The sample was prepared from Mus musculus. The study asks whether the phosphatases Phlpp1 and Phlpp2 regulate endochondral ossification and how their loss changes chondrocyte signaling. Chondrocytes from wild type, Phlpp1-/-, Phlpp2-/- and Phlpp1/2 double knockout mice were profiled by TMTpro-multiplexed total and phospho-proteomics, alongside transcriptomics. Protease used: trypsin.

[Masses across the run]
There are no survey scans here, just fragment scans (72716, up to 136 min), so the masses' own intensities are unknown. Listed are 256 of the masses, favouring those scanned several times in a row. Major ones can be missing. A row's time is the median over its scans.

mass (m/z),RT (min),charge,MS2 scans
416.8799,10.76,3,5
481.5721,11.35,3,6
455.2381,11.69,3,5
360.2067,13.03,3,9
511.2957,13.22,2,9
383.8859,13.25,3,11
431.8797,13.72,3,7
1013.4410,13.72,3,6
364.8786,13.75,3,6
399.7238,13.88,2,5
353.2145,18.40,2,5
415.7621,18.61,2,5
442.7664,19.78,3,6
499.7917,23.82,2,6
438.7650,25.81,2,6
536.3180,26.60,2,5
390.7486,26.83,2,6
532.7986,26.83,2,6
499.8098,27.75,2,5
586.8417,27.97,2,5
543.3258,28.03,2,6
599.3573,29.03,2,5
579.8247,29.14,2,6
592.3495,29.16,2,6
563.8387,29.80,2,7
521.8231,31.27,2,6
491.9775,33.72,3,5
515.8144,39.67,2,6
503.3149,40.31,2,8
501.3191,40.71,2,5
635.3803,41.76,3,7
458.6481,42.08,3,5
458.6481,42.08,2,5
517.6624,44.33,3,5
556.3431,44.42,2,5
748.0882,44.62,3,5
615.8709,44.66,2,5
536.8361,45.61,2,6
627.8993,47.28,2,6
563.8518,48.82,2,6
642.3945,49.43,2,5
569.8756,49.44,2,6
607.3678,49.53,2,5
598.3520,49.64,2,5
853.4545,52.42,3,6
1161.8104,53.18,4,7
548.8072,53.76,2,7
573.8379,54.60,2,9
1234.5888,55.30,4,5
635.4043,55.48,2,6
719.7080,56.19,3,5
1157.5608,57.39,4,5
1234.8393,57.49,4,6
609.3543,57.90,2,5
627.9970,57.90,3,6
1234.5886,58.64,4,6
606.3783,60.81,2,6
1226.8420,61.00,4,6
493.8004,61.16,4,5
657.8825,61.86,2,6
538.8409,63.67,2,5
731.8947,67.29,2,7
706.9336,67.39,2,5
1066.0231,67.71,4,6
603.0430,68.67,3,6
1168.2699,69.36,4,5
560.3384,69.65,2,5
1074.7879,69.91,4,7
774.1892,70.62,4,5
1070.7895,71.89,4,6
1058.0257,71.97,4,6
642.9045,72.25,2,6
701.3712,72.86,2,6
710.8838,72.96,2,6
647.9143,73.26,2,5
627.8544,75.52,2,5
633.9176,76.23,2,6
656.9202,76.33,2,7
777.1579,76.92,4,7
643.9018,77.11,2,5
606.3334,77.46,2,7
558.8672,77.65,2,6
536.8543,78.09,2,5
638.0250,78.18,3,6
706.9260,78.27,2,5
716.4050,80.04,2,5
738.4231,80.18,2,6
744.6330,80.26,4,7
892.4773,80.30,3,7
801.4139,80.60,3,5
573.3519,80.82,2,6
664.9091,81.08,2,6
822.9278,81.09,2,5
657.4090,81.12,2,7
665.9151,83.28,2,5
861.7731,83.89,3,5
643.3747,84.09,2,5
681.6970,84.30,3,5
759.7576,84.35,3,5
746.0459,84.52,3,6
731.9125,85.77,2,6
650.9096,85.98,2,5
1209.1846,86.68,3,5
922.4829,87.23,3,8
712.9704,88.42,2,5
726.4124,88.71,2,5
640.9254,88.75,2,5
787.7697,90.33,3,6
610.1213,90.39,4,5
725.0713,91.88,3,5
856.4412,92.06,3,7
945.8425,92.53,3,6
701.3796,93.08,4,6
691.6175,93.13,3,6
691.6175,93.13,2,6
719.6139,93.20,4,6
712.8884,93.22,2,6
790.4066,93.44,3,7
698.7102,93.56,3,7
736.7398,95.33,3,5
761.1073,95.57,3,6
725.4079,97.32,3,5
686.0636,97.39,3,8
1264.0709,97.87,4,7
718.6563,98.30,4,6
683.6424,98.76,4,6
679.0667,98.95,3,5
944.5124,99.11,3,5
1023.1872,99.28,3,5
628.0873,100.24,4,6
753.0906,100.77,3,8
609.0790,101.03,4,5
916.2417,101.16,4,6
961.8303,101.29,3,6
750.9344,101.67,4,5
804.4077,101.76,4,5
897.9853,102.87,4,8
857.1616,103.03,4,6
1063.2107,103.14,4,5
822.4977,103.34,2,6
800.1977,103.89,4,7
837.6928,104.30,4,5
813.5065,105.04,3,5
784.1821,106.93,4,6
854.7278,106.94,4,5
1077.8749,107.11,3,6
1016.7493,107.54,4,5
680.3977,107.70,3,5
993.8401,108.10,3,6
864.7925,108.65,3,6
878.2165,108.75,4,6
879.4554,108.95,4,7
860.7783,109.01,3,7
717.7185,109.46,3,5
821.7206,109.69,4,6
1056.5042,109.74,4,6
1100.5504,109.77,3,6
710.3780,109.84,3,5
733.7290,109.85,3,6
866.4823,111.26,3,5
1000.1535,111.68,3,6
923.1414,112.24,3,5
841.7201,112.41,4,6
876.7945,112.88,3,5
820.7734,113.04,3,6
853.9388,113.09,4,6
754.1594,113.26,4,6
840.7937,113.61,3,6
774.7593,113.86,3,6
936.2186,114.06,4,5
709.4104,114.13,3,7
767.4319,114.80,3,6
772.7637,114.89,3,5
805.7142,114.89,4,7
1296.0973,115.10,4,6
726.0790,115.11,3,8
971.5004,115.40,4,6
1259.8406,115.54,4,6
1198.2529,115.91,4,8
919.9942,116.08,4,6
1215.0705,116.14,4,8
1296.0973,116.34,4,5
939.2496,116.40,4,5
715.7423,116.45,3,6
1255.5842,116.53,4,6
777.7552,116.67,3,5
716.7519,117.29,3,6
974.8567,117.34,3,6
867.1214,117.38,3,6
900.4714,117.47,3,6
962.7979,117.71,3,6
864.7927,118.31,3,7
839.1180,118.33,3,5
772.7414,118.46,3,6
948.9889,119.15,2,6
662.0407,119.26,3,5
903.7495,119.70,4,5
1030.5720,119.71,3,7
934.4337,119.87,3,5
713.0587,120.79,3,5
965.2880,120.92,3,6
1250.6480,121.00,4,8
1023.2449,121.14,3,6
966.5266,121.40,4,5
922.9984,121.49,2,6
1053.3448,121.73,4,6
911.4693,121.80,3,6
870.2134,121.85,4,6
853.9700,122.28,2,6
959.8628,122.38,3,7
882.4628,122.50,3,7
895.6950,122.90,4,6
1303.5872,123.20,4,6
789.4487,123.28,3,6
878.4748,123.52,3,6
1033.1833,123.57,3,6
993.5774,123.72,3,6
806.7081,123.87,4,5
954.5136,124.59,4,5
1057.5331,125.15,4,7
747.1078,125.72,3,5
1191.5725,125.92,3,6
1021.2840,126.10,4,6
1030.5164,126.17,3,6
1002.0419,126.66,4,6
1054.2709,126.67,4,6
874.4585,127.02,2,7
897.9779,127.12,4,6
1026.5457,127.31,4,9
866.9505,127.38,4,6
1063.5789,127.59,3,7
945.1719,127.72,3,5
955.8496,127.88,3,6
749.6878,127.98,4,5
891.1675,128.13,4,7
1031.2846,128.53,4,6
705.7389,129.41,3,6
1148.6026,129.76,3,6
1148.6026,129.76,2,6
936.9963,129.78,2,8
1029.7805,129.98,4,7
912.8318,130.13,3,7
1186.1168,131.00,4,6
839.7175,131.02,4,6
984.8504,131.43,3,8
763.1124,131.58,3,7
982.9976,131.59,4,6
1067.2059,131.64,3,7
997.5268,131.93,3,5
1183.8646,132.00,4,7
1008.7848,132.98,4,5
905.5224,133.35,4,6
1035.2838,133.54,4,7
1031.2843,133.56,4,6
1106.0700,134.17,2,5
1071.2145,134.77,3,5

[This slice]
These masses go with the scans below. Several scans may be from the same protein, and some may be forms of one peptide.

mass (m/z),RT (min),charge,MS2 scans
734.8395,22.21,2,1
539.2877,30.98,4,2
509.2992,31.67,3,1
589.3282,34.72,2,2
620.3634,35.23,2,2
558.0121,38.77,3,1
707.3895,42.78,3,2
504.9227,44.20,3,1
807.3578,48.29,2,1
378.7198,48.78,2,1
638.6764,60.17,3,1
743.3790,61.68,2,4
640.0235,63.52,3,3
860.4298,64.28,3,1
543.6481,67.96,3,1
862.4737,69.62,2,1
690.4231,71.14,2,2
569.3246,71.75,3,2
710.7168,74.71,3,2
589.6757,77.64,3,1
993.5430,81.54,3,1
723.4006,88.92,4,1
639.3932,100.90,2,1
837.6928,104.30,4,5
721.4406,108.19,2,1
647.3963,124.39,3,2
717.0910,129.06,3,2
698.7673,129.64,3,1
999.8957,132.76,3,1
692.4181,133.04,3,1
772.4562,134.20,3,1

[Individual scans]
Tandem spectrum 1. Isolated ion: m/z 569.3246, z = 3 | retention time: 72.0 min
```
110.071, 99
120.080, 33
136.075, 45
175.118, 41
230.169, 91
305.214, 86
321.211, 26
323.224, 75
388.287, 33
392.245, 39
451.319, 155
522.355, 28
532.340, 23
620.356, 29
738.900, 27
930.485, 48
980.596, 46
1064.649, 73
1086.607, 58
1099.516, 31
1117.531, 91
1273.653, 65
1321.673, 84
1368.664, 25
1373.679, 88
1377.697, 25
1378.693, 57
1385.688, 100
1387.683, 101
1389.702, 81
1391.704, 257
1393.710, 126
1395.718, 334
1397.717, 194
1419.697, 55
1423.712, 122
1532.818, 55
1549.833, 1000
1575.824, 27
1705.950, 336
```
Call: [TMTpro]-SVEAAAELSAK[TMTpro], carrying a sodium ion in place of a proton (+21.982 Da) at an undetermined site, weak
Protein: Ptms protein (Ptms, Q66JR8), if the peptide is right
Annotation: 451.319 y1; 522.355 y2; 1086.607 y8; 392.245 b1; 620.356 b3; 1705.950 precursor; 305.214 intact tag

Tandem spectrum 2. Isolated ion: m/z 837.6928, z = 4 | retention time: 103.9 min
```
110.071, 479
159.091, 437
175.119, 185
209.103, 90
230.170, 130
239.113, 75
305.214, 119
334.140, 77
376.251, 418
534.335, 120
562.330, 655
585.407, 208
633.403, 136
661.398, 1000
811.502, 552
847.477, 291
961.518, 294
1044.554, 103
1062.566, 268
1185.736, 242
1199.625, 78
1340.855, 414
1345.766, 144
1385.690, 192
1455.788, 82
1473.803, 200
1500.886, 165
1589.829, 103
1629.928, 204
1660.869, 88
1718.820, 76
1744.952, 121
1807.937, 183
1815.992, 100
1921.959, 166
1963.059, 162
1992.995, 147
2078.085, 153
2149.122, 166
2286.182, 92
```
Call: [TMTpro]-AWVWNTHADFADEC[Carbamidomethyl]PK[TMTpro]PELLAIR, very strong
Protein: Ran-specific GTPase-activating protein (Ranbp1, P34022)
Annotation: 175.119 y1; 585.407 y5; 811.502 y7; 1340.855 y9; 1500.886 y10; 1629.928 y11; 1744.952 y12; 1815.992 y13; 1963.059 y14; 2078.085 y15; 2149.122 y16; 2286.182 y17; 376.251 b1; 562.330 b2; 661.398 b3; 847.477 b4; 961.518 b5; 1062.566 b6; 1199.625 b7; 1385.690 b9; 1718.820 b12; 1044.554 b6-H2O; 534.335 a2; 633.403 a3; 209.103 internal HA; 239.113 internal TH; 334.140 internal ADF; 110.071 immonium H; 159.091 immonium W; 305.214 intact tag

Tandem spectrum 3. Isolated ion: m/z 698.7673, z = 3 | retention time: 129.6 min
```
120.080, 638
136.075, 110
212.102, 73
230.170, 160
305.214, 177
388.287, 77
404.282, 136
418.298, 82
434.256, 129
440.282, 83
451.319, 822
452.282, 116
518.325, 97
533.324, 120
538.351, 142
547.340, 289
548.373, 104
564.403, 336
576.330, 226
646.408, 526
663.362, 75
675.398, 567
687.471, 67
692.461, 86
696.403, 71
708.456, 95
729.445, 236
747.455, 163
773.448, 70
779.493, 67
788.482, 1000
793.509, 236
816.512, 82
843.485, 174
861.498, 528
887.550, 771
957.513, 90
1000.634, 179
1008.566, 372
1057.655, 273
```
Call: [TMTpro]-VGDVIVLGMITQLK[TMTpro], very strong
Protein: DNA polymerase epsilon subunit 2 (Pole2, O54956)
Annotation: 451.319 y1; 564.403 y2; 692.461 y3; 793.509 y4; 404.282 b1; 576.330 b3; 675.398 b4; 788.482 b5; 887.550 b6; 1000.634 b7; 1057.655 b8; 305.214 intact tag

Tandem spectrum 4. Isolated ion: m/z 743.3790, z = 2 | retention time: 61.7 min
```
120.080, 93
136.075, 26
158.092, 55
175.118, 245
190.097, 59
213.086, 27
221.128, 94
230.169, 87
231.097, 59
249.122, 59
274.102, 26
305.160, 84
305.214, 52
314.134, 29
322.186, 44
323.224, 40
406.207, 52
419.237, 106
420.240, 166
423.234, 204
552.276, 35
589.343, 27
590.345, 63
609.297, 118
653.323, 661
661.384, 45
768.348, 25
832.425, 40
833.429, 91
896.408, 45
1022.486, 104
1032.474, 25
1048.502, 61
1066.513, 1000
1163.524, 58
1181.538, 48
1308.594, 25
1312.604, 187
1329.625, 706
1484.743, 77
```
Call: [TMTpro]-N[Deamidated]GLAGDTETFR, very strong
Protein: Chondroitin sulfate proteoglycan 4 (Cspg4, Q8VHY0)
Annotation: 175.118 y1; 322.186 y2; 423.234 y3; 552.276 y4; 653.323 y5; 768.348 y6; 896.408 y8; 1066.513 y10; 420.240 b1; 590.345 b3; 661.384 b4; 833.429 b6; 158.092 y1-NH3; 305.160 y2-NH3; 406.207 y3-NH3; 1048.502 y10-H2O; 213.086 internal TE-H2O; 221.128 internal TF-CO; 231.097 internal TE; 249.122 internal TF; 274.102 internal GDT; 120.080 immonium F; 305.214 intact tag

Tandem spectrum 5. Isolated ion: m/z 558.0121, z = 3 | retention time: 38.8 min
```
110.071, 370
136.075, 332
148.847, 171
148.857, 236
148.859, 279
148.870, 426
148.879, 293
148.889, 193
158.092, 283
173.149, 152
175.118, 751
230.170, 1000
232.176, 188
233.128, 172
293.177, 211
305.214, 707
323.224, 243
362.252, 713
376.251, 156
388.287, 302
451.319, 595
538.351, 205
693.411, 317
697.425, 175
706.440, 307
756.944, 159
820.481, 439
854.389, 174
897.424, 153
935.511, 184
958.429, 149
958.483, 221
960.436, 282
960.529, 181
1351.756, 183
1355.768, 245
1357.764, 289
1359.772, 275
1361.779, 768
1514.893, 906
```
Call: [TMTpro]-K[TMTpro]DGGPASK[TMTpro], strong
Protein: SWI/SNF complex subunit SMARCC1 (Smarcc1, P97496)
Annotation: 451.319 y1; 538.351 y2; 706.440 y4; 820.481 y6; 935.511 y7; 305.214 intact tag

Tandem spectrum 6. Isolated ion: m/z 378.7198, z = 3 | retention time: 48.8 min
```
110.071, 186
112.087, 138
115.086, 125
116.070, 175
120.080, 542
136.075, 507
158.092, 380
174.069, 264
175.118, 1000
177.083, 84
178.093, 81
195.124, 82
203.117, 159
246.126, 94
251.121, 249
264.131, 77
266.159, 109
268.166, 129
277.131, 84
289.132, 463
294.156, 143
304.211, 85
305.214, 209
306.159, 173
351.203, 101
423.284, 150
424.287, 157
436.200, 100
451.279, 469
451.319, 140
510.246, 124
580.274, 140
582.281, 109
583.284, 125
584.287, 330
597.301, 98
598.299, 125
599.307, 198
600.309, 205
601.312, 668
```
Call: unknown

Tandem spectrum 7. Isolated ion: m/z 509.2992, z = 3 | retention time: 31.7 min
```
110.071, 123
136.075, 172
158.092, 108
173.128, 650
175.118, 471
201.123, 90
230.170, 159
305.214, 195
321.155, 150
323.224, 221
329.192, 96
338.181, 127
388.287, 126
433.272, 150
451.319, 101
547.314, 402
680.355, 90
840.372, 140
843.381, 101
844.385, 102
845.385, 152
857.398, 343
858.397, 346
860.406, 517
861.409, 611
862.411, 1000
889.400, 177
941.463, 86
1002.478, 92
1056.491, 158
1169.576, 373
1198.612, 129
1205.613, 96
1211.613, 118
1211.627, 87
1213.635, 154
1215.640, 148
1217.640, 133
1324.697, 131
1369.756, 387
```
Call: [TMTpro]-TETEK[TMTpro]PGR, strong
Protein: Chondroitin sulfate proteoglycan 4 (Cspg4, Q8VHY0)
Annotation: 175.118 y1; 329.192 y3; 158.092 y1-NH3; 305.214 intact tag

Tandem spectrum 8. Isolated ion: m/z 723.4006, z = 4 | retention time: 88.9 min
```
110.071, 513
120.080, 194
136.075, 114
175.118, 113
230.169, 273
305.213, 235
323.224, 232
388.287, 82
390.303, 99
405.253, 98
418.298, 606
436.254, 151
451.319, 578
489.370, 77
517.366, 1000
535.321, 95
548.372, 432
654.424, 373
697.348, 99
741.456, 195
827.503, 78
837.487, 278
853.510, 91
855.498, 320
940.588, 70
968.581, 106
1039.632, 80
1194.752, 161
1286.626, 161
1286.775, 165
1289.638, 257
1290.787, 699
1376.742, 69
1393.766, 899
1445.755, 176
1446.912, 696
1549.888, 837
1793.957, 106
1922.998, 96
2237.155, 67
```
Call: [TMTpro]-LVHSNLEEDPEEVRVEFIK[TMTpro], very strong
Protein: Intraflagellar transport protein 22 homolog (Ift22, Q9DAI2)
Annotation: 451.319 y1; 1194.752 y7; 1549.888 y10; 1793.957 y12; 1922.998 y13; 2237.155 y16; 418.298 b1; 517.366 b2; 654.424 b3; 741.456 b4; 855.498 b5; 968.581 b6; 837.487 b5-H2O; 390.303 a1; 489.370 a2; 827.503 a5; 940.588 a6; 110.071 immonium H; 120.080 immonium F; 305.213 intact tag

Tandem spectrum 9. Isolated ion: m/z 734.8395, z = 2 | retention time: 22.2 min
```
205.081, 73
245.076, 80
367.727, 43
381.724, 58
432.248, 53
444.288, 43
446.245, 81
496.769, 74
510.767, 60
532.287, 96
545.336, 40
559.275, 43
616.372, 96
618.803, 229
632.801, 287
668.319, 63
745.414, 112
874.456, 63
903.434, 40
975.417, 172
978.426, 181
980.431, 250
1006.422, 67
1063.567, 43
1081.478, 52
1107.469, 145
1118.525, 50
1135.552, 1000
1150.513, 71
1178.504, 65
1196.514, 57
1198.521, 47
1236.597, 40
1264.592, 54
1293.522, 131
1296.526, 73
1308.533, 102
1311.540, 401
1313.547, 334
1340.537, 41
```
Call: [TMTpro]-RTAEEEDEAD, very strong
Protein: Ptms protein (Ptms, Q66JR8)
Annotation: 205.081 y2; 446.245 b5++; 510.767 b6++; 1135.552 b7; 1264.592 b8; 632.801 b8++; 668.319 b9++; 545.336 b2-NH3; 616.372 b3-NH3; 745.414 b4-NH3; 874.456 b5-NH3; 1118.525 b7-NH3; 559.275 b7-H2O++; 1236.597 a8; 245.076 internal ED

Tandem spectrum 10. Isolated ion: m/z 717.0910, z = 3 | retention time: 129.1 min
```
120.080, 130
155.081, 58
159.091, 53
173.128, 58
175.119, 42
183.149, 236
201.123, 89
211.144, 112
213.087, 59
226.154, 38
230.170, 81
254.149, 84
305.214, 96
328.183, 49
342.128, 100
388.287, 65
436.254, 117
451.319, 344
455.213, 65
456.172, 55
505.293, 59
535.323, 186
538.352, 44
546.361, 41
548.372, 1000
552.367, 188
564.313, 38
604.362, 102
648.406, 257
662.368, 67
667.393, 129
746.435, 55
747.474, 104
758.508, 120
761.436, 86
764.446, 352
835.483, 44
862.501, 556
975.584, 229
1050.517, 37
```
Call: TVLWNPEDLIPLPIPK[TMTpro], moderate
Protein: Zinc finger CCCH domain-containing protein 4 (Zc3h4, Q6ZPZ3), if the peptide is right
Annotation: 451.319 y1; 548.372 y2; 758.508 y4; 201.123 b2; 1050.517 b9-H2O; 173.128 a2; 342.128 internal PED; 455.213 internal PEDL; 456.172 internal NPED; 159.091 immonium W; 305.214 intact tag

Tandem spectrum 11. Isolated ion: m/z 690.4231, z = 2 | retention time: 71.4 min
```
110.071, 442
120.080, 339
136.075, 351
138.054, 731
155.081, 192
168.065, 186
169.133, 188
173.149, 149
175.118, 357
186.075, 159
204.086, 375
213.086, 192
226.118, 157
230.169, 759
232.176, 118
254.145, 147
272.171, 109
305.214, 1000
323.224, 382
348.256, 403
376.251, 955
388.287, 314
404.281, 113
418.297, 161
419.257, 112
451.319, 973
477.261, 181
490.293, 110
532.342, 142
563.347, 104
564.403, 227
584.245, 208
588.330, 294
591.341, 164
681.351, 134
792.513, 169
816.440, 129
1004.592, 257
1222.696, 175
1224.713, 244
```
Call: [TMTpro]-APDVELK[TMTpro], strong
Protein: Deoxynucleoside triphosphate triphosphohydrolase SAMHD1 (Samhd1, Q60710)
Annotation: 451.319 y1; 564.403 y2; 792.513 y4; 1004.592 y6; 376.251 b1; 588.330 b3; 816.440 b5; 348.256 a1; 305.214 intact tag

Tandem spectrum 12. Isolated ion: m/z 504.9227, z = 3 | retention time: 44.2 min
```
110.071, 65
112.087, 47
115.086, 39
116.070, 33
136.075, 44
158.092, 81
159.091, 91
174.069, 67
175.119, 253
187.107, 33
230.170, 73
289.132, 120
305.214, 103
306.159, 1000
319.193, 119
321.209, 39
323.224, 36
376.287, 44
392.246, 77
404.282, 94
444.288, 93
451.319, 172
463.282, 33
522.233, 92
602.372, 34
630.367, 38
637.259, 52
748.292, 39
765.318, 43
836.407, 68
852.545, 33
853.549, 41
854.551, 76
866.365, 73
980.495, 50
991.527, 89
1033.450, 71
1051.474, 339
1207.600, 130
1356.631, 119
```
Call: [TMTpro]-RWTQDTDMR, very strong
Protein: Beta-glucuronidase (Gusb, P12265)
Annotation: 175.119 y1; 306.159 y2; 522.233 y4; 637.259 y5; 765.318 y6; 866.365 y7; 991.527 b5; 1207.600 b7; 158.092 y1-NH3; 289.132 y2-NH3; 748.292 y6-NH3; 630.367 b2-NH3; 112.087 immonium R-NH3; 159.091 immonium W; 305.214 intact tag

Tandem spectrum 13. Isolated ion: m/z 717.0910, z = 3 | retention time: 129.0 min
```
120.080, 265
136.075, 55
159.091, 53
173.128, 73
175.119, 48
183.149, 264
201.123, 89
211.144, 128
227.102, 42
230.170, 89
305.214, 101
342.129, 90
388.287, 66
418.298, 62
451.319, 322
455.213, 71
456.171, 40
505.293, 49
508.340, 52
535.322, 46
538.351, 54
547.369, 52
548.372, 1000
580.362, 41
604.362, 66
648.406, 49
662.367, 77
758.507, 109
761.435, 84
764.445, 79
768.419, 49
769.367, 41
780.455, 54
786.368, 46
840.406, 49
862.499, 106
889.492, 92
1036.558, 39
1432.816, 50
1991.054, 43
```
Call: TVLWNPEDLIPLPIPK[TMTpro], moderate
Protein: Zinc finger CCCH domain-containing protein 4 (Zc3h4, Q6ZPZ3), if the peptide is right
Annotation: 451.319 y1; 548.372 y2; 758.507 y4; 201.123 b2; 173.128 a2; 342.129 internal PED; 455.213 internal PEDL; 456.171 internal NPED; 159.091 immonium W; 305.214 intact tag

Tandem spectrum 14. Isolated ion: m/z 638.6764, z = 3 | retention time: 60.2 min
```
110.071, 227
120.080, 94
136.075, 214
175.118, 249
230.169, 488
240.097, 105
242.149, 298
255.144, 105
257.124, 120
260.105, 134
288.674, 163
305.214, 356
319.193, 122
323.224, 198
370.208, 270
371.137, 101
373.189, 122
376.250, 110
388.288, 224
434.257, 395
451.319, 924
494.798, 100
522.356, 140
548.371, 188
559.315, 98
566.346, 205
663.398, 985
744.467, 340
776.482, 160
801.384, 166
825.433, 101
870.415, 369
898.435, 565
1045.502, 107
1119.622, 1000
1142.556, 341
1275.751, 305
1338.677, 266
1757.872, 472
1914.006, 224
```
Call: [TMTpro]-RDPVPFPSGSSGPGPR, strong
Protein: Methyl-CpG-binding domain protein 2 (Mbd2, Q9Z2E1)
Annotation: 175.118 y1; 801.384 y9; 898.435 y10; 1045.502 y11; 1142.556 y12; 1338.677 y14; 288.674 b2++; 255.144 y2-NH3; 559.315 b2-NH3; 1914.006 precursor; 120.080 immonium F; 305.214 intact tag

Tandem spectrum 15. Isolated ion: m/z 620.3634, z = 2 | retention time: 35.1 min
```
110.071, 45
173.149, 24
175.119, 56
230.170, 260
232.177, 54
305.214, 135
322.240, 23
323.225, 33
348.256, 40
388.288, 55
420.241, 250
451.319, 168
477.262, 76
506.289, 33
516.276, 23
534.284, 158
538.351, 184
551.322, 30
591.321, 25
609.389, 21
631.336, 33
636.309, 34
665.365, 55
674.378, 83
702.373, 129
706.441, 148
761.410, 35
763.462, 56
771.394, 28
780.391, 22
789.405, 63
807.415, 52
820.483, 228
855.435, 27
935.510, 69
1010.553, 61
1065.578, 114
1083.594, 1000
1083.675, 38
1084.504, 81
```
Relative to scan 5, the neutral mass is about 432.30 Da lighter. Shared peaks include that scan's y1, y2, y4 and y6.
Call: [TMTpro]-DGGPASK[TMTpro], very strong
Protein: SWI/SNF complex subunit SMARCC1 (Smarcc1, P97496)
Annotation: 451.319 y1; 538.351 y2; 609.389 y3; 706.441 y4; 763.462 y5; 820.483 y6; 420.241 b1; 477.262 b2; 534.284 b3; 631.336 b4; 702.373 b5; 789.405 b6; 516.276 b3-H2O; 771.394 b6-H2O; 506.289 a3; 674.378 a5; 761.410 a6; 305.214 intact tag

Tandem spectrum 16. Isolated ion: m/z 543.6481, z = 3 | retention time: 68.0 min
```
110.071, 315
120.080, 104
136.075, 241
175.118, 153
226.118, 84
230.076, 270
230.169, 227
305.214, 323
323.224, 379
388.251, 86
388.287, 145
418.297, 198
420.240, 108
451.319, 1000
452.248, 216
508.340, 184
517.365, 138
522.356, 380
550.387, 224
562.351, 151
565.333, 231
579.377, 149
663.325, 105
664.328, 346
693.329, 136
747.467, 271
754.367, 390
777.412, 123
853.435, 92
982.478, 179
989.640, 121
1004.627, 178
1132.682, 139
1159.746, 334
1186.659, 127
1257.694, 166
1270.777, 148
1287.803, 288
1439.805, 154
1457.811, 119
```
Call: [TMTpro]-M[Oxidation]IPGYPQAK[TMTpro], very strong
Protein: Anoctamin-10 (Ano10, Q8BH79)
Annotation: 451.319 y1; 522.356 y2; 747.467 y4; 452.248 b1; 565.333 b2; 136.075 immonium Y; 305.214 intact tag

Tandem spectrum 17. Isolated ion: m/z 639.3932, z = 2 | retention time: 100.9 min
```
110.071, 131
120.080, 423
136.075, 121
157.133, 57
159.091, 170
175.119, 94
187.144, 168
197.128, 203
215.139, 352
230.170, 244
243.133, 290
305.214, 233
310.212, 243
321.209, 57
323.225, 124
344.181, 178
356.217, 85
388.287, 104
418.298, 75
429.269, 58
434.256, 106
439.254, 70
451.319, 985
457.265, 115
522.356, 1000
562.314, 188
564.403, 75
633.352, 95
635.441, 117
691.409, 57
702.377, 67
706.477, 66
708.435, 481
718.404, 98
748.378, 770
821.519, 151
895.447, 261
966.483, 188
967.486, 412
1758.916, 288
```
Call: LTLELWAK[TMTpro], very strong
Protein: Chondroitin sulfate proteoglycan 4 (Cspg4, Q8VHY0)
Annotation: 451.319 y1; 522.356 y2; 708.435 y3; 821.519 y4; 215.139 b2; 457.265 b4; 691.409 y3-NH3; 197.128 b2-H2O; 310.212 b3-H2O; 439.254 b4-H2O; 187.144 a2; 429.269 a4; 243.133 internal LE; 344.181 internal TLE; 356.217 internal LEL; 159.091 immonium W; 305.214 intact tag

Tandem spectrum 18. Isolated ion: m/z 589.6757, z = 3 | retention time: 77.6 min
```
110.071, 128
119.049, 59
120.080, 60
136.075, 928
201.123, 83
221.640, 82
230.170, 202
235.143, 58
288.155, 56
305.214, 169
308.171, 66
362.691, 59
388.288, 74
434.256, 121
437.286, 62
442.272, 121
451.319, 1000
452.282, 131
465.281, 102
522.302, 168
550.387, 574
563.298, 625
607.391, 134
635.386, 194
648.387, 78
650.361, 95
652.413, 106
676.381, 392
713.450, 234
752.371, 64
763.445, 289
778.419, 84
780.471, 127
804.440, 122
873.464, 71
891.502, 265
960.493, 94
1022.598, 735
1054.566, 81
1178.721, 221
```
Call: LTLHGLQQYYVK[TMTpro], very strong
Protein: Spliceosome RNA helicase Ddx39b (Ddx39b, Q9Z1N5) (or a close relative)
Annotation: 451.319 y1; 550.387 y2; 713.450 y3; 465.281 b4; 522.302 b5; 635.386 b6; 763.445 b7; 891.502 b8; 1054.566 b9; 437.286 a4; 607.391 a6; 308.171 internal LHG; 110.071 immonium H; 136.075 immonium Y; 305.214 intact tag

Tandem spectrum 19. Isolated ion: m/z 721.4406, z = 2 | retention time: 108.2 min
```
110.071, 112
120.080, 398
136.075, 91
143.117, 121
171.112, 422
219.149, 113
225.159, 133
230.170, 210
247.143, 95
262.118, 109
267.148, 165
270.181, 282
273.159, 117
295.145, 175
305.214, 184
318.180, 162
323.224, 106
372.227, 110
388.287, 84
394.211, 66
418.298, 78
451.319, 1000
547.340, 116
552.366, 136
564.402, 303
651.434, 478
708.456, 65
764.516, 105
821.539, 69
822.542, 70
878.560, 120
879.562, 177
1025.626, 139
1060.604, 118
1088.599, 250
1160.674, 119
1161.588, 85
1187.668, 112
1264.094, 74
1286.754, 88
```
Call: VAVFFGGLSIK[TMTpro], very strong
Protein: Spliceosome RNA helicase Ddx39b (Ddx39b, Q9Z1N5)
Annotation: 451.319 y1; 564.402 y2; 651.434 y3; 764.516 y4; 821.539 y5; 878.560 y6; 1025.626 y7; 171.112 b2; 270.181 b3; 143.117 a2; 219.149 internal VF-CO; 247.143 internal VF; 262.118 internal FGG; 267.148 internal FF-CO; 295.145 internal FF; 318.180 internal AVF; 394.211 internal VFF; 120.080 immonium F; 305.214 intact tag; 822.542 y5 isotope

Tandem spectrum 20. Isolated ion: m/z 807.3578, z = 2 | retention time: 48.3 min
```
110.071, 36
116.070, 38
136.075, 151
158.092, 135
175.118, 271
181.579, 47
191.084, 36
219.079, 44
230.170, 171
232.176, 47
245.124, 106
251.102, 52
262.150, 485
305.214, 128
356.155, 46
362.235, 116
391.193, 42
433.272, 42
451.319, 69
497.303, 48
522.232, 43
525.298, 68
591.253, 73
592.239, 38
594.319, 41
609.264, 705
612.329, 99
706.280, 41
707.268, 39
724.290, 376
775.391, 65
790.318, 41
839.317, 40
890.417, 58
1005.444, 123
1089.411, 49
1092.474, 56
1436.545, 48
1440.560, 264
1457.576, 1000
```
Call: [TMTpro]-GYSYDDSMESR, very strong
Protein: Pre-mRNA-splicing factor CWC22 homolog (Cwc22, Q8C5N3)
Annotation: 175.118 y1; 262.150 y2; 391.193 y3; 522.232 y4; 609.264 y5; 724.290 y6; 839.317 y7; 1089.411 y9; 362.235 b1; 525.298 b2; 612.329 b3; 775.391 b4; 890.417 b5; 1005.444 b6; 1092.474 b7; 158.092 y1-NH3; 245.124 y2-NH3; 591.253 y5-H2O; 592.239 y5-NH3; 706.280 y6-H2O; 707.268 y6-NH3; 594.319 b3-H2O; 497.303 a2; 191.084 internal SM-CO; 219.079 internal SM; 251.102 internal YS; 136.075 immonium Y; 305.214 intact tag

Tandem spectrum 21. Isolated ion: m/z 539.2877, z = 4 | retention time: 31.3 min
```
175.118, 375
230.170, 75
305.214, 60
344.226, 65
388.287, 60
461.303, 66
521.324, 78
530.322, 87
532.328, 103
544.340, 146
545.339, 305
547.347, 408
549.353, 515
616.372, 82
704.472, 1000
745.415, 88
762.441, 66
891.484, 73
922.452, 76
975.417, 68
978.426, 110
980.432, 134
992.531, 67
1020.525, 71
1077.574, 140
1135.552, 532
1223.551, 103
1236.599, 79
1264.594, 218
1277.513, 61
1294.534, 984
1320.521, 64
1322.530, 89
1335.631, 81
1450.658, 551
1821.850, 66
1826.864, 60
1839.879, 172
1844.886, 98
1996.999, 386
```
Call: [TMTpro]-RTAEEEDEADPK[TMTpro]R, very strong
Protein: Ptms protein (Ptms, Q66JR8)
Annotation: 175.118 y1; 704.472 y3; 762.441 b4; 891.484 b5; 1020.525 b6; 1135.552 b7; 1264.594 b8; 1335.631 b9; 1450.658 b10; 344.226 y3-NH3++; 545.339 b2-NH3; 616.372 b3-NH3; 745.415 b4-NH3; 992.531 a6; 1236.599 a8; 305.214 intact tag

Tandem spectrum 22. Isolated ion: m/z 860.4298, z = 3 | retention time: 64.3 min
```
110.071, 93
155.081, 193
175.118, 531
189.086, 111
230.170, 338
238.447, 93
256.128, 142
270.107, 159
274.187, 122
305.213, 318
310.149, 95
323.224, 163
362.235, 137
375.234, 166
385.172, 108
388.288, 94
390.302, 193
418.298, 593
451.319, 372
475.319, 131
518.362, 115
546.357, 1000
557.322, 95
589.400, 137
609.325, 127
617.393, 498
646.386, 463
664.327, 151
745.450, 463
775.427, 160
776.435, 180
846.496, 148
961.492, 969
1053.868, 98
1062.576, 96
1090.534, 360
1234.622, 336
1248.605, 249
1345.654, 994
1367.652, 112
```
Call: [TMTpro]-LQAQTSEGDPGTEGEEGTITVR, very strong
Protein: 7SK snRNA methylphosphate capping enzyme (Mepce, Q8K3A9)
Annotation: 175.118 y1; 274.187 y2; 375.234 y3; 646.386 y6; 775.427 y7; 961.492 y9; 1090.534 y10; 1248.605 y12; 1345.654 y13; 418.298 b1; 546.357 b2; 617.393 b3; 745.450 b4; 846.496 b5; 1062.576 b7; 1234.622 b9; 664.327 y13-H2O++; 390.302 a1; 518.362 a2; 589.400 a3; 155.081 internal PG; 189.086 internal TS; 256.128 internal PGT; 270.107 internal GDP; 385.172 internal PGTE; 305.213 intact tag

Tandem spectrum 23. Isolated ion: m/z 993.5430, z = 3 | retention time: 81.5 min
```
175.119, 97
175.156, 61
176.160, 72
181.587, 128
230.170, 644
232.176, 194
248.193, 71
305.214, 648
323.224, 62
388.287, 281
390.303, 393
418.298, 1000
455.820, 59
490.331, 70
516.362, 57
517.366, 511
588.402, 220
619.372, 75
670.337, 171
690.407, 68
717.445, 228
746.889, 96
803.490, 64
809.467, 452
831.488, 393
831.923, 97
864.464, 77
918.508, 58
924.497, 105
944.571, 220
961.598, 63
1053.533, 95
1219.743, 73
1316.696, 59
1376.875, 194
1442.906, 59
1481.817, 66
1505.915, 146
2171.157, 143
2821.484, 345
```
Call: [TMTpro]-LVAENLK[TMTpro]EEYQEDGK[TMTpro]EAT, very strong
Protein: Anoctamin-10 (Ano10, Q8BH79)
Annotation: 809.467 y5; 924.497 y6; 1053.533 y7; 418.298 b1; 517.366 b2; 588.402 b3; 717.445 b4; 831.488 b5; 944.571 b6; 1376.875 b7; 1505.915 b8; 390.303 a1; 803.490 a5; 490.331 internal GK[TMTpro]; 619.372 internal GK[TMTpro]E; 690.407 internal GK[TMTpro]EA; 305.214 intact tag

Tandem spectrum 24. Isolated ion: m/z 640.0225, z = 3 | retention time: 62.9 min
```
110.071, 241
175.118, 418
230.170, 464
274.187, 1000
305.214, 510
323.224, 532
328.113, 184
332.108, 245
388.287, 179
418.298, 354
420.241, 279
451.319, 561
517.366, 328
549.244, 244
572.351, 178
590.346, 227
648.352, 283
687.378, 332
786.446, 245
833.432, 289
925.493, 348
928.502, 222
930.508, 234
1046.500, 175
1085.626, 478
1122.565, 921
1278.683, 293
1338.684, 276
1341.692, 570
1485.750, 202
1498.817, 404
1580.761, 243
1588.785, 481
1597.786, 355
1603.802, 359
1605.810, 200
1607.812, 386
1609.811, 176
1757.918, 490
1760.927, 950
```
Against scan 4, this peptide measures about 432.30 Da heavier. Shared peaks include scan 4's b1, b3 and b6. Moved by the same mass: that scan's y5 to 1085.626 (y6 here), y10 to 1498.817 (y11 here).
Call: [TMTpro]-N[Deamidated]GLAGDTETFRK[TMTpro], weak
Protein: Chondroitin sulfate proteoglycan 4 (Cspg4, Q8VHY0), if the peptide is right
Annotation: 451.319 y1; 1085.626 y6; 1498.817 y11; 420.241 b1; 590.346 b3; 833.432 b6; 1046.500 b8-NH3; 305.214 intact tag

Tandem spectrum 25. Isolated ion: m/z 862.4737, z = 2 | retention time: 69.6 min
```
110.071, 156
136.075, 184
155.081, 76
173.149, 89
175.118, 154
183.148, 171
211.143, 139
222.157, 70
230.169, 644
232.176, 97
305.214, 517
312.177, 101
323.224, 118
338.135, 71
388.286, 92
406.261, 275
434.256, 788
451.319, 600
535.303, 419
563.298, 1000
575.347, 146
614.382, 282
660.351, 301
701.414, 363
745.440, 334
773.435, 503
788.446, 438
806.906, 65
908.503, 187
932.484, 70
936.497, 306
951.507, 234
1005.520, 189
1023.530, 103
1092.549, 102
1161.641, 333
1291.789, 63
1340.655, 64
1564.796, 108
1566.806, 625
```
Call: [TMTpro]-EEPLYSSYK[TMTpro], very strong
Protein: Anoctamin-10 (Ano10, Q8BH79)
Annotation: 451.319 y1; 614.382 y2; 701.414 y3; 788.446 y4; 951.507 y5; 1161.641 y7; 434.256 b1; 563.298 b2; 660.351 b3; 773.435 b4; 936.497 b5; 1023.530 b6; 1005.520 b6-H2O; 1092.549 b7-H2O; 406.261 a1; 535.303 a2; 745.440 a4; 908.503 a5; 183.148 internal PL-CO; 211.143 internal PL; 338.135 internal YSS; 136.075 immonium Y; 305.214 intact tag

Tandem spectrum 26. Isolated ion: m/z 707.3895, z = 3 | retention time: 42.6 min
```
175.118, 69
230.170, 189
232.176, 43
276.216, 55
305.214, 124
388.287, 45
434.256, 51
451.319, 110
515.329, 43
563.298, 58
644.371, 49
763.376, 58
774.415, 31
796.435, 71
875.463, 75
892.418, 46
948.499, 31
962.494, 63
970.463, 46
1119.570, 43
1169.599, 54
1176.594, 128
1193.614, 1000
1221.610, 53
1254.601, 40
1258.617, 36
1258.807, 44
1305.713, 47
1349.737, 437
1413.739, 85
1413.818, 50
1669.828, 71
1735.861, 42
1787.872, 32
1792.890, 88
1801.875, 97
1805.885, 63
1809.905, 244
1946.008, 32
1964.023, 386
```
Call: [TMTpro]-EEAEEK[TMTpro]SEEK[TMTpro], strong
Protein: Ran-specific GTPase-activating protein (Ranbp1, P34022)
Annotation: 451.319 y1; 796.435 y4; 434.256 b1; 563.298 b2; 763.376 b4; 892.418 b5; 1669.828 b9; 305.214 intact tag

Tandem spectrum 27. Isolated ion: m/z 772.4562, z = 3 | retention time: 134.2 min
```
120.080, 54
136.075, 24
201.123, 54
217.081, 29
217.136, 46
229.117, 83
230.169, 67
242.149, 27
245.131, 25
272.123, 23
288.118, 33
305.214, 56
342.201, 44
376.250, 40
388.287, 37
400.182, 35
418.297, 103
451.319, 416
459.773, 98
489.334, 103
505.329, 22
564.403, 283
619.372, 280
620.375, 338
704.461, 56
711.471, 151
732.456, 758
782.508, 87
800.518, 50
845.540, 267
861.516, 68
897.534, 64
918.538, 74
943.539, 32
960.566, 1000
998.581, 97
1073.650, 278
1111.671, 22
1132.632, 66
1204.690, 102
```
Call: [TMTpro]-ISNLIDIMITDAFLK[TMTpro], very strong
Protein: Deoxynucleoside triphosphate triphosphohydrolase SAMHD1 (Samhd1, Q60710)
Annotation: 451.319 y1; 564.403 y2; 711.471 y3; 782.508 y4; 897.534 y5; 998.581 y6; 1111.671 y7; 418.297 b1; 505.329 b2; 619.372 b3; 732.456 b4; 845.540 b5; 960.566 b6; 1073.650 b7; 1204.690 b8; 943.539 b6-NH3; 704.461 a4; 201.123 internal ID-CO; 217.081 internal TD; 217.136 internal IM-CO; 229.117 internal ID; 245.131 internal IM; 288.118 internal TDA; 342.201 internal LID; 120.080 immonium F; 305.214 intact tag

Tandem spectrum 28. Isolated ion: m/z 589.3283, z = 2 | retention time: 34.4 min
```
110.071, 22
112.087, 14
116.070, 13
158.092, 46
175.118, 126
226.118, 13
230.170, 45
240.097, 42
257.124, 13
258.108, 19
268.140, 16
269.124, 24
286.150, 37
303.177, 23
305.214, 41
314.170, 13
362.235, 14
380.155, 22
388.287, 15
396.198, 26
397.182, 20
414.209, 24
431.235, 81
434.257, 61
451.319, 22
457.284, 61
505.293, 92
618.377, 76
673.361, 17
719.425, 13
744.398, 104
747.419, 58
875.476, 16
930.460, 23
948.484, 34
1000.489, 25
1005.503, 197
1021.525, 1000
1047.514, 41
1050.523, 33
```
Call: [TMTpro]-EALEQQR, very strong
Protein: SWI/SNF complex subunit SMARCC1 (Smarcc1, P97496)
Annotation: 175.118 y1; 303.177 y2; 431.235 y3; 673.361 y5; 744.398 y6; 434.257 b1; 505.293 b2; 618.377 b3; 747.419 b4; 875.476 b5; 158.092 y1-NH3; 286.150 y2-NH3; 414.209 y3-NH3; 719.425 a4; 314.170 internal ALE; 112.087 immonium R-NH3; 305.214 intact tag

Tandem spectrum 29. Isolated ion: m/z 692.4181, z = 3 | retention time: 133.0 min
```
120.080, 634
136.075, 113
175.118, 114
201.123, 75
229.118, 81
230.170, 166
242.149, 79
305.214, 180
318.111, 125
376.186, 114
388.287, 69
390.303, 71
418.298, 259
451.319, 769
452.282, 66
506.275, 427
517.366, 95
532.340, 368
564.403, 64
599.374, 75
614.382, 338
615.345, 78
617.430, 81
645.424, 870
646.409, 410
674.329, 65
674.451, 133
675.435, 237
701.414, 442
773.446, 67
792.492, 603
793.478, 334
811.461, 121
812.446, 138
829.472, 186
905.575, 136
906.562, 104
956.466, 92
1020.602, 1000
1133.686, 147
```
Call: [TMTpro]-LNLFLDLLQSYK[TMTpro], very strong
Protein: Sorting nexin-8 (Snx8, Q8CFD4)
Annotation: 451.319 y1; 614.382 y2; 701.414 y3; 829.472 y4; 418.298 b1; 532.340 b2; 645.424 b3; 792.492 b4; 905.575 b5; 1020.602 b6; 1133.686 b7; 811.461 y4-H2O; 812.446 y4-NH3; 390.303 a1; 617.430 a3; 201.123 internal LD-CO; 229.118 internal LD; 242.149 internal LQ; 376.186 internal FLD; 120.080 immonium F; 136.075 immonium Y; 305.214 intact tag

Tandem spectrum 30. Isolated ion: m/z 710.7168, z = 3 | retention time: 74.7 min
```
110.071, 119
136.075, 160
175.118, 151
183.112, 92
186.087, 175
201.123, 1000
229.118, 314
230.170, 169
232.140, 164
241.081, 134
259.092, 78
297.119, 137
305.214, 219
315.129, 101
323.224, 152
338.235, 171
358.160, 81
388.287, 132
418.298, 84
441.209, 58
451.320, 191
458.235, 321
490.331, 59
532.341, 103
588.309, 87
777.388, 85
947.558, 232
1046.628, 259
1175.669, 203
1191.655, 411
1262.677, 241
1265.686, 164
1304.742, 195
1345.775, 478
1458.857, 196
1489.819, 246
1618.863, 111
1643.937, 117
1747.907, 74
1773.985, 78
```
Call: DLEEGQLGLEVGK[TMTpro]PEGR, very strong
Protein: Chondroitin sulfate proteoglycan 4 (Cspg4, Q8VHY0)
Annotation: 175.118 y1; 232.140 y2; 458.235 y4; 947.558 y6; 1046.628 y7; 1175.669 y8; 1345.775 y10; 1458.857 y11; 1643.937 y13; 229.118 b2; 358.160 b3; 441.209 y4-NH3; 201.123 a2; 186.087 internal GQ; 241.081 internal EE-H2O; 259.092 internal EE; 297.119 internal EGQ-H2O; 315.129 internal EGQ; 490.331 internal GK[TMTpro]; 305.214 intact tag

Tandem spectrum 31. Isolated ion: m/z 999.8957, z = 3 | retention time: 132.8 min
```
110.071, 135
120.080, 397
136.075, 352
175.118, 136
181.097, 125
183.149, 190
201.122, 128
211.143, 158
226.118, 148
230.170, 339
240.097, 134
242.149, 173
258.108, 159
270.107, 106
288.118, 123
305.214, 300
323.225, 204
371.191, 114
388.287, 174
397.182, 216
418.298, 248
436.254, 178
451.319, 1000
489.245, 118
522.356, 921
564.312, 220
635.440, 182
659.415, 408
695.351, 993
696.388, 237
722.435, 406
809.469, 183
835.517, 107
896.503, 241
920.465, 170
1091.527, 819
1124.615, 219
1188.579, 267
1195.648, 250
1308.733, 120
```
Call: [TMTpro]-MQMPQGNPLLLSYTLQELLAK[TMTpro] at M+1, moderate; [TMTpro]-MQMPQGNPLLLSYTLQ[Deamidated]ELLAK[TMTpro], very weak
Protein: Sorting nexin-8 (Snx8, Q8CFD4)
Annotation (first sequence): 451.319 y1; 522.356 y2; 635.440 y3; 436.254 b1; 564.312 b2; 695.351 b3; 920.465 b5; 1091.527 b7; 1188.579 b8; 183.149 internal PL-CO; 201.122 internal LS; 211.143 internal PL; 226.118 internal PQ; 240.097 internal QE-H2O; 242.149 internal LQ; 258.108 internal QE; 371.191 internal LQE; 397.182 internal PQGN; 136.075 immonium Y; 305.214 intact tag

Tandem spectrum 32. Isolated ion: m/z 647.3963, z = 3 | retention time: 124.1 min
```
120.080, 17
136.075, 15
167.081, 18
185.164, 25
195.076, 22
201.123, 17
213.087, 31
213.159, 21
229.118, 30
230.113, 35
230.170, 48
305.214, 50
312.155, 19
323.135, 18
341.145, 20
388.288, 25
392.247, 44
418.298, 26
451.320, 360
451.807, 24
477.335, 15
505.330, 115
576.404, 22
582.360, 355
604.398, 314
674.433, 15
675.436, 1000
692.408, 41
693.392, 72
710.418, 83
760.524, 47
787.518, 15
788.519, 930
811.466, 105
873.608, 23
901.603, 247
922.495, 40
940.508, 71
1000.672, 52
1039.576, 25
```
Call: [TMTpro]-SLVALLVETQMK[TMTpro], very strong
Protein: SWI/SNF complex subunit SMARCC1 (Smarcc1, P97496) (or a close relative)
Annotation: 451.320 y1; 582.360 y2; 710.418 y3; 811.466 y4; 940.508 y5; 1039.576 y6; 392.247 b1; 505.330 b2; 604.398 b3; 675.436 b4; 788.519 b5; 901.603 b6; 1000.672 b7; 692.408 y3-H2O; 693.392 y3-NH3; 922.495 y5-H2O; 477.335 a2; 576.404 a3; 760.524 a5; 873.608 a6; 185.164 internal LV-CO; 201.123 internal VE-CO; 213.159 internal LV; 229.118 internal VE; 230.113 internal TQ; 305.214 intact tag

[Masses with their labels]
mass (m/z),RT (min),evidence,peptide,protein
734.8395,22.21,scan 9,[TMTpro]-RTAEEEDEAD,Ptms
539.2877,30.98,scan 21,[TMTpro]-RTAEEEDEADPK[TMTpro]R,Ptms
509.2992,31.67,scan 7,[TMTpro]-TETEK[TMTpro]PGR,Cspg4
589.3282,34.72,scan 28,[TMTpro]-EALEQQR,Smarcc1
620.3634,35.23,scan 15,[TMTpro]-DGGPASK[TMTpro],Smarcc1
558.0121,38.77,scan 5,[TMTpro]-K[TMTpro]DGGPASK[TMTpro],Smarcc1
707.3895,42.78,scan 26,[TMTpro]-EEAEEK[TMTpro]SEEK[TMTpro],Ranbp1
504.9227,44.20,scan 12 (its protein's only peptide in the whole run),[TMTpro]-RWTQDTDMR,Gusb (rests on one peptide)
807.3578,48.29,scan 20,[TMTpro]-GYSYDDSMESR,Cwc22
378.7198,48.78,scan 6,no label,-
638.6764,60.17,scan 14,[TMTpro]-RDPVPFPSGSSGPGPR,Mbd2
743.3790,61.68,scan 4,[TMTpro]-N[Deamidated]GLAGDTETFR,Cspg4
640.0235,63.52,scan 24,[TMTpro]-N[Deamidated]GLAGDTETFRK[TMTpro] (uncertain),"Cspg4, if the peptide is right"
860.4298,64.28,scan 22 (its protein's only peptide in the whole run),[TMTpro]-LQAQTSEGDPGTEGEEGTITVR,Mepce (rests on one peptide)
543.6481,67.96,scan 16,[TMTpro]-M[Oxidation]IPGYPQAK[TMTpro],Ano10
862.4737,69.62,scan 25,[TMTpro]-EEPLYSSYK[TMTpro],Ano10
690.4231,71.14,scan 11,[TMTpro]-APDVELK[TMTpro],Samhd1
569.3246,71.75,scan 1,"[TMTpro]-SVEAAAELSAK[TMTpro] plus a sodium ion in place of a proton (+21.982 Da), site not determined (only a guess)","Ptms, if the peptide is right"
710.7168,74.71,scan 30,DLEEGQLGLEVGK[TMTpro]PEGR,Cspg4
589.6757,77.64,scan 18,LTLHGLQQYYVK[TMTpro],Ddx39b (or a close relative)
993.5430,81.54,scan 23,[TMTpro]-LVAENLK[TMTpro]EEYQEDGK[TMTpro]EAT,Ano10
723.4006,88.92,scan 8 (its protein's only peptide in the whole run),[TMTpro]-LVHSNLEEDPEEVRVEFIK[TMTpro],Ift22 (rests on one peptide)
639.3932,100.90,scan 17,LTLELWAK[TMTpro],Cspg4
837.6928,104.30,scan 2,[TMTpro]-AWVWNTHADFADEC[Carbamidomethyl]PK[TMTpro]PELLAIR,Ranbp1
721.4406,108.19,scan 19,VAVFFGGLSIK[TMTpro],Ddx39b
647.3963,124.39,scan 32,[TMTpro]-SLVALLVETQMK[TMTpro],Smarcc1 (or a close relative)
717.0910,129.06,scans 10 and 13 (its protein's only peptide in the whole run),TVLWNPEDLIPLPIPK[TMTpro] (uncertain),"Zc3h4, if the peptide is right (rests on one peptide)"
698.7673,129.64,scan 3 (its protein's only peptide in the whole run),[TMTpro]-VGDVIVLGMITQLK[TMTpro],Pole2 (rests on one peptide)
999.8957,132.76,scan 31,[TMTpro]-MQMPQGNPLLLSYTLQELLAK[TMTpro] at M+1 (uncertain),Snx8
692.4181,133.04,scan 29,[TMTpro]-LNLFLDLLQSYK[TMTpro],Snx8
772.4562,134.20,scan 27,[TMTpro]-ISNLIDIMITDAFLK[TMTpro],Samhd1

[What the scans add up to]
- Scans 2 and 26: 2 peptides of Ran-specific GTPase-activating protein (Ranbp1, P34022). These scans cover residues 119-141 and 193-202 of its 203 residues.
- Scans 4, 7, 17 and 30: 4 peptides of Chondroitin sulfate proteoglycan 4 (Cspg4, Q8VHY0). These scans cover residues 2122-2138, 2147-2154, 2189-2196 and 2271-2281 of its 2327 residues. Scan 24 may belong here too.
- Scans 5, 15, 28 and 32: 4 peptides of SWI/SNF complex subunit SMARCC1 (Smarcc1, P97496). These scans cover residues 33-40, 893-904 and 925-931 of its 1104 residues. 1 of the peptides could also come from a close relative.
- Scans 9 and 21: 2 peptides of Ptms protein (Ptms, Q66JR8). These scans cover residues 190-202 of its 211 residues. Scan 1 may belong here too.
- Scans 11 and 27: 2 peptides of Deoxynucleoside triphosphate triphosphohydrolase SAMHD1 (Samhd1, Q60710). These scans cover residues 421-435 and 530-536 of its 658 residues.
- Scans 16, 23 and 25: 3 peptides of Anoctamin-10 (Ano10, Q8BH79). These scans cover residues 142-150, 301-309 and 642-659 of its 659 residues.
- Scans 18 and 19: 2 peptides of Spliceosome RNA helicase Ddx39b (Ddx39b, Q9Z1N5). These scans cover residues 145-155 and 257-268 of its 428 residues. 1 of the peptides could also come from a close relative.
- Scans 29 and 31: 2 peptides of Sorting nexin-8 (Snx8, Q8CFD4). These scans cover residues 49-69 and 312-323 of its 459 residues.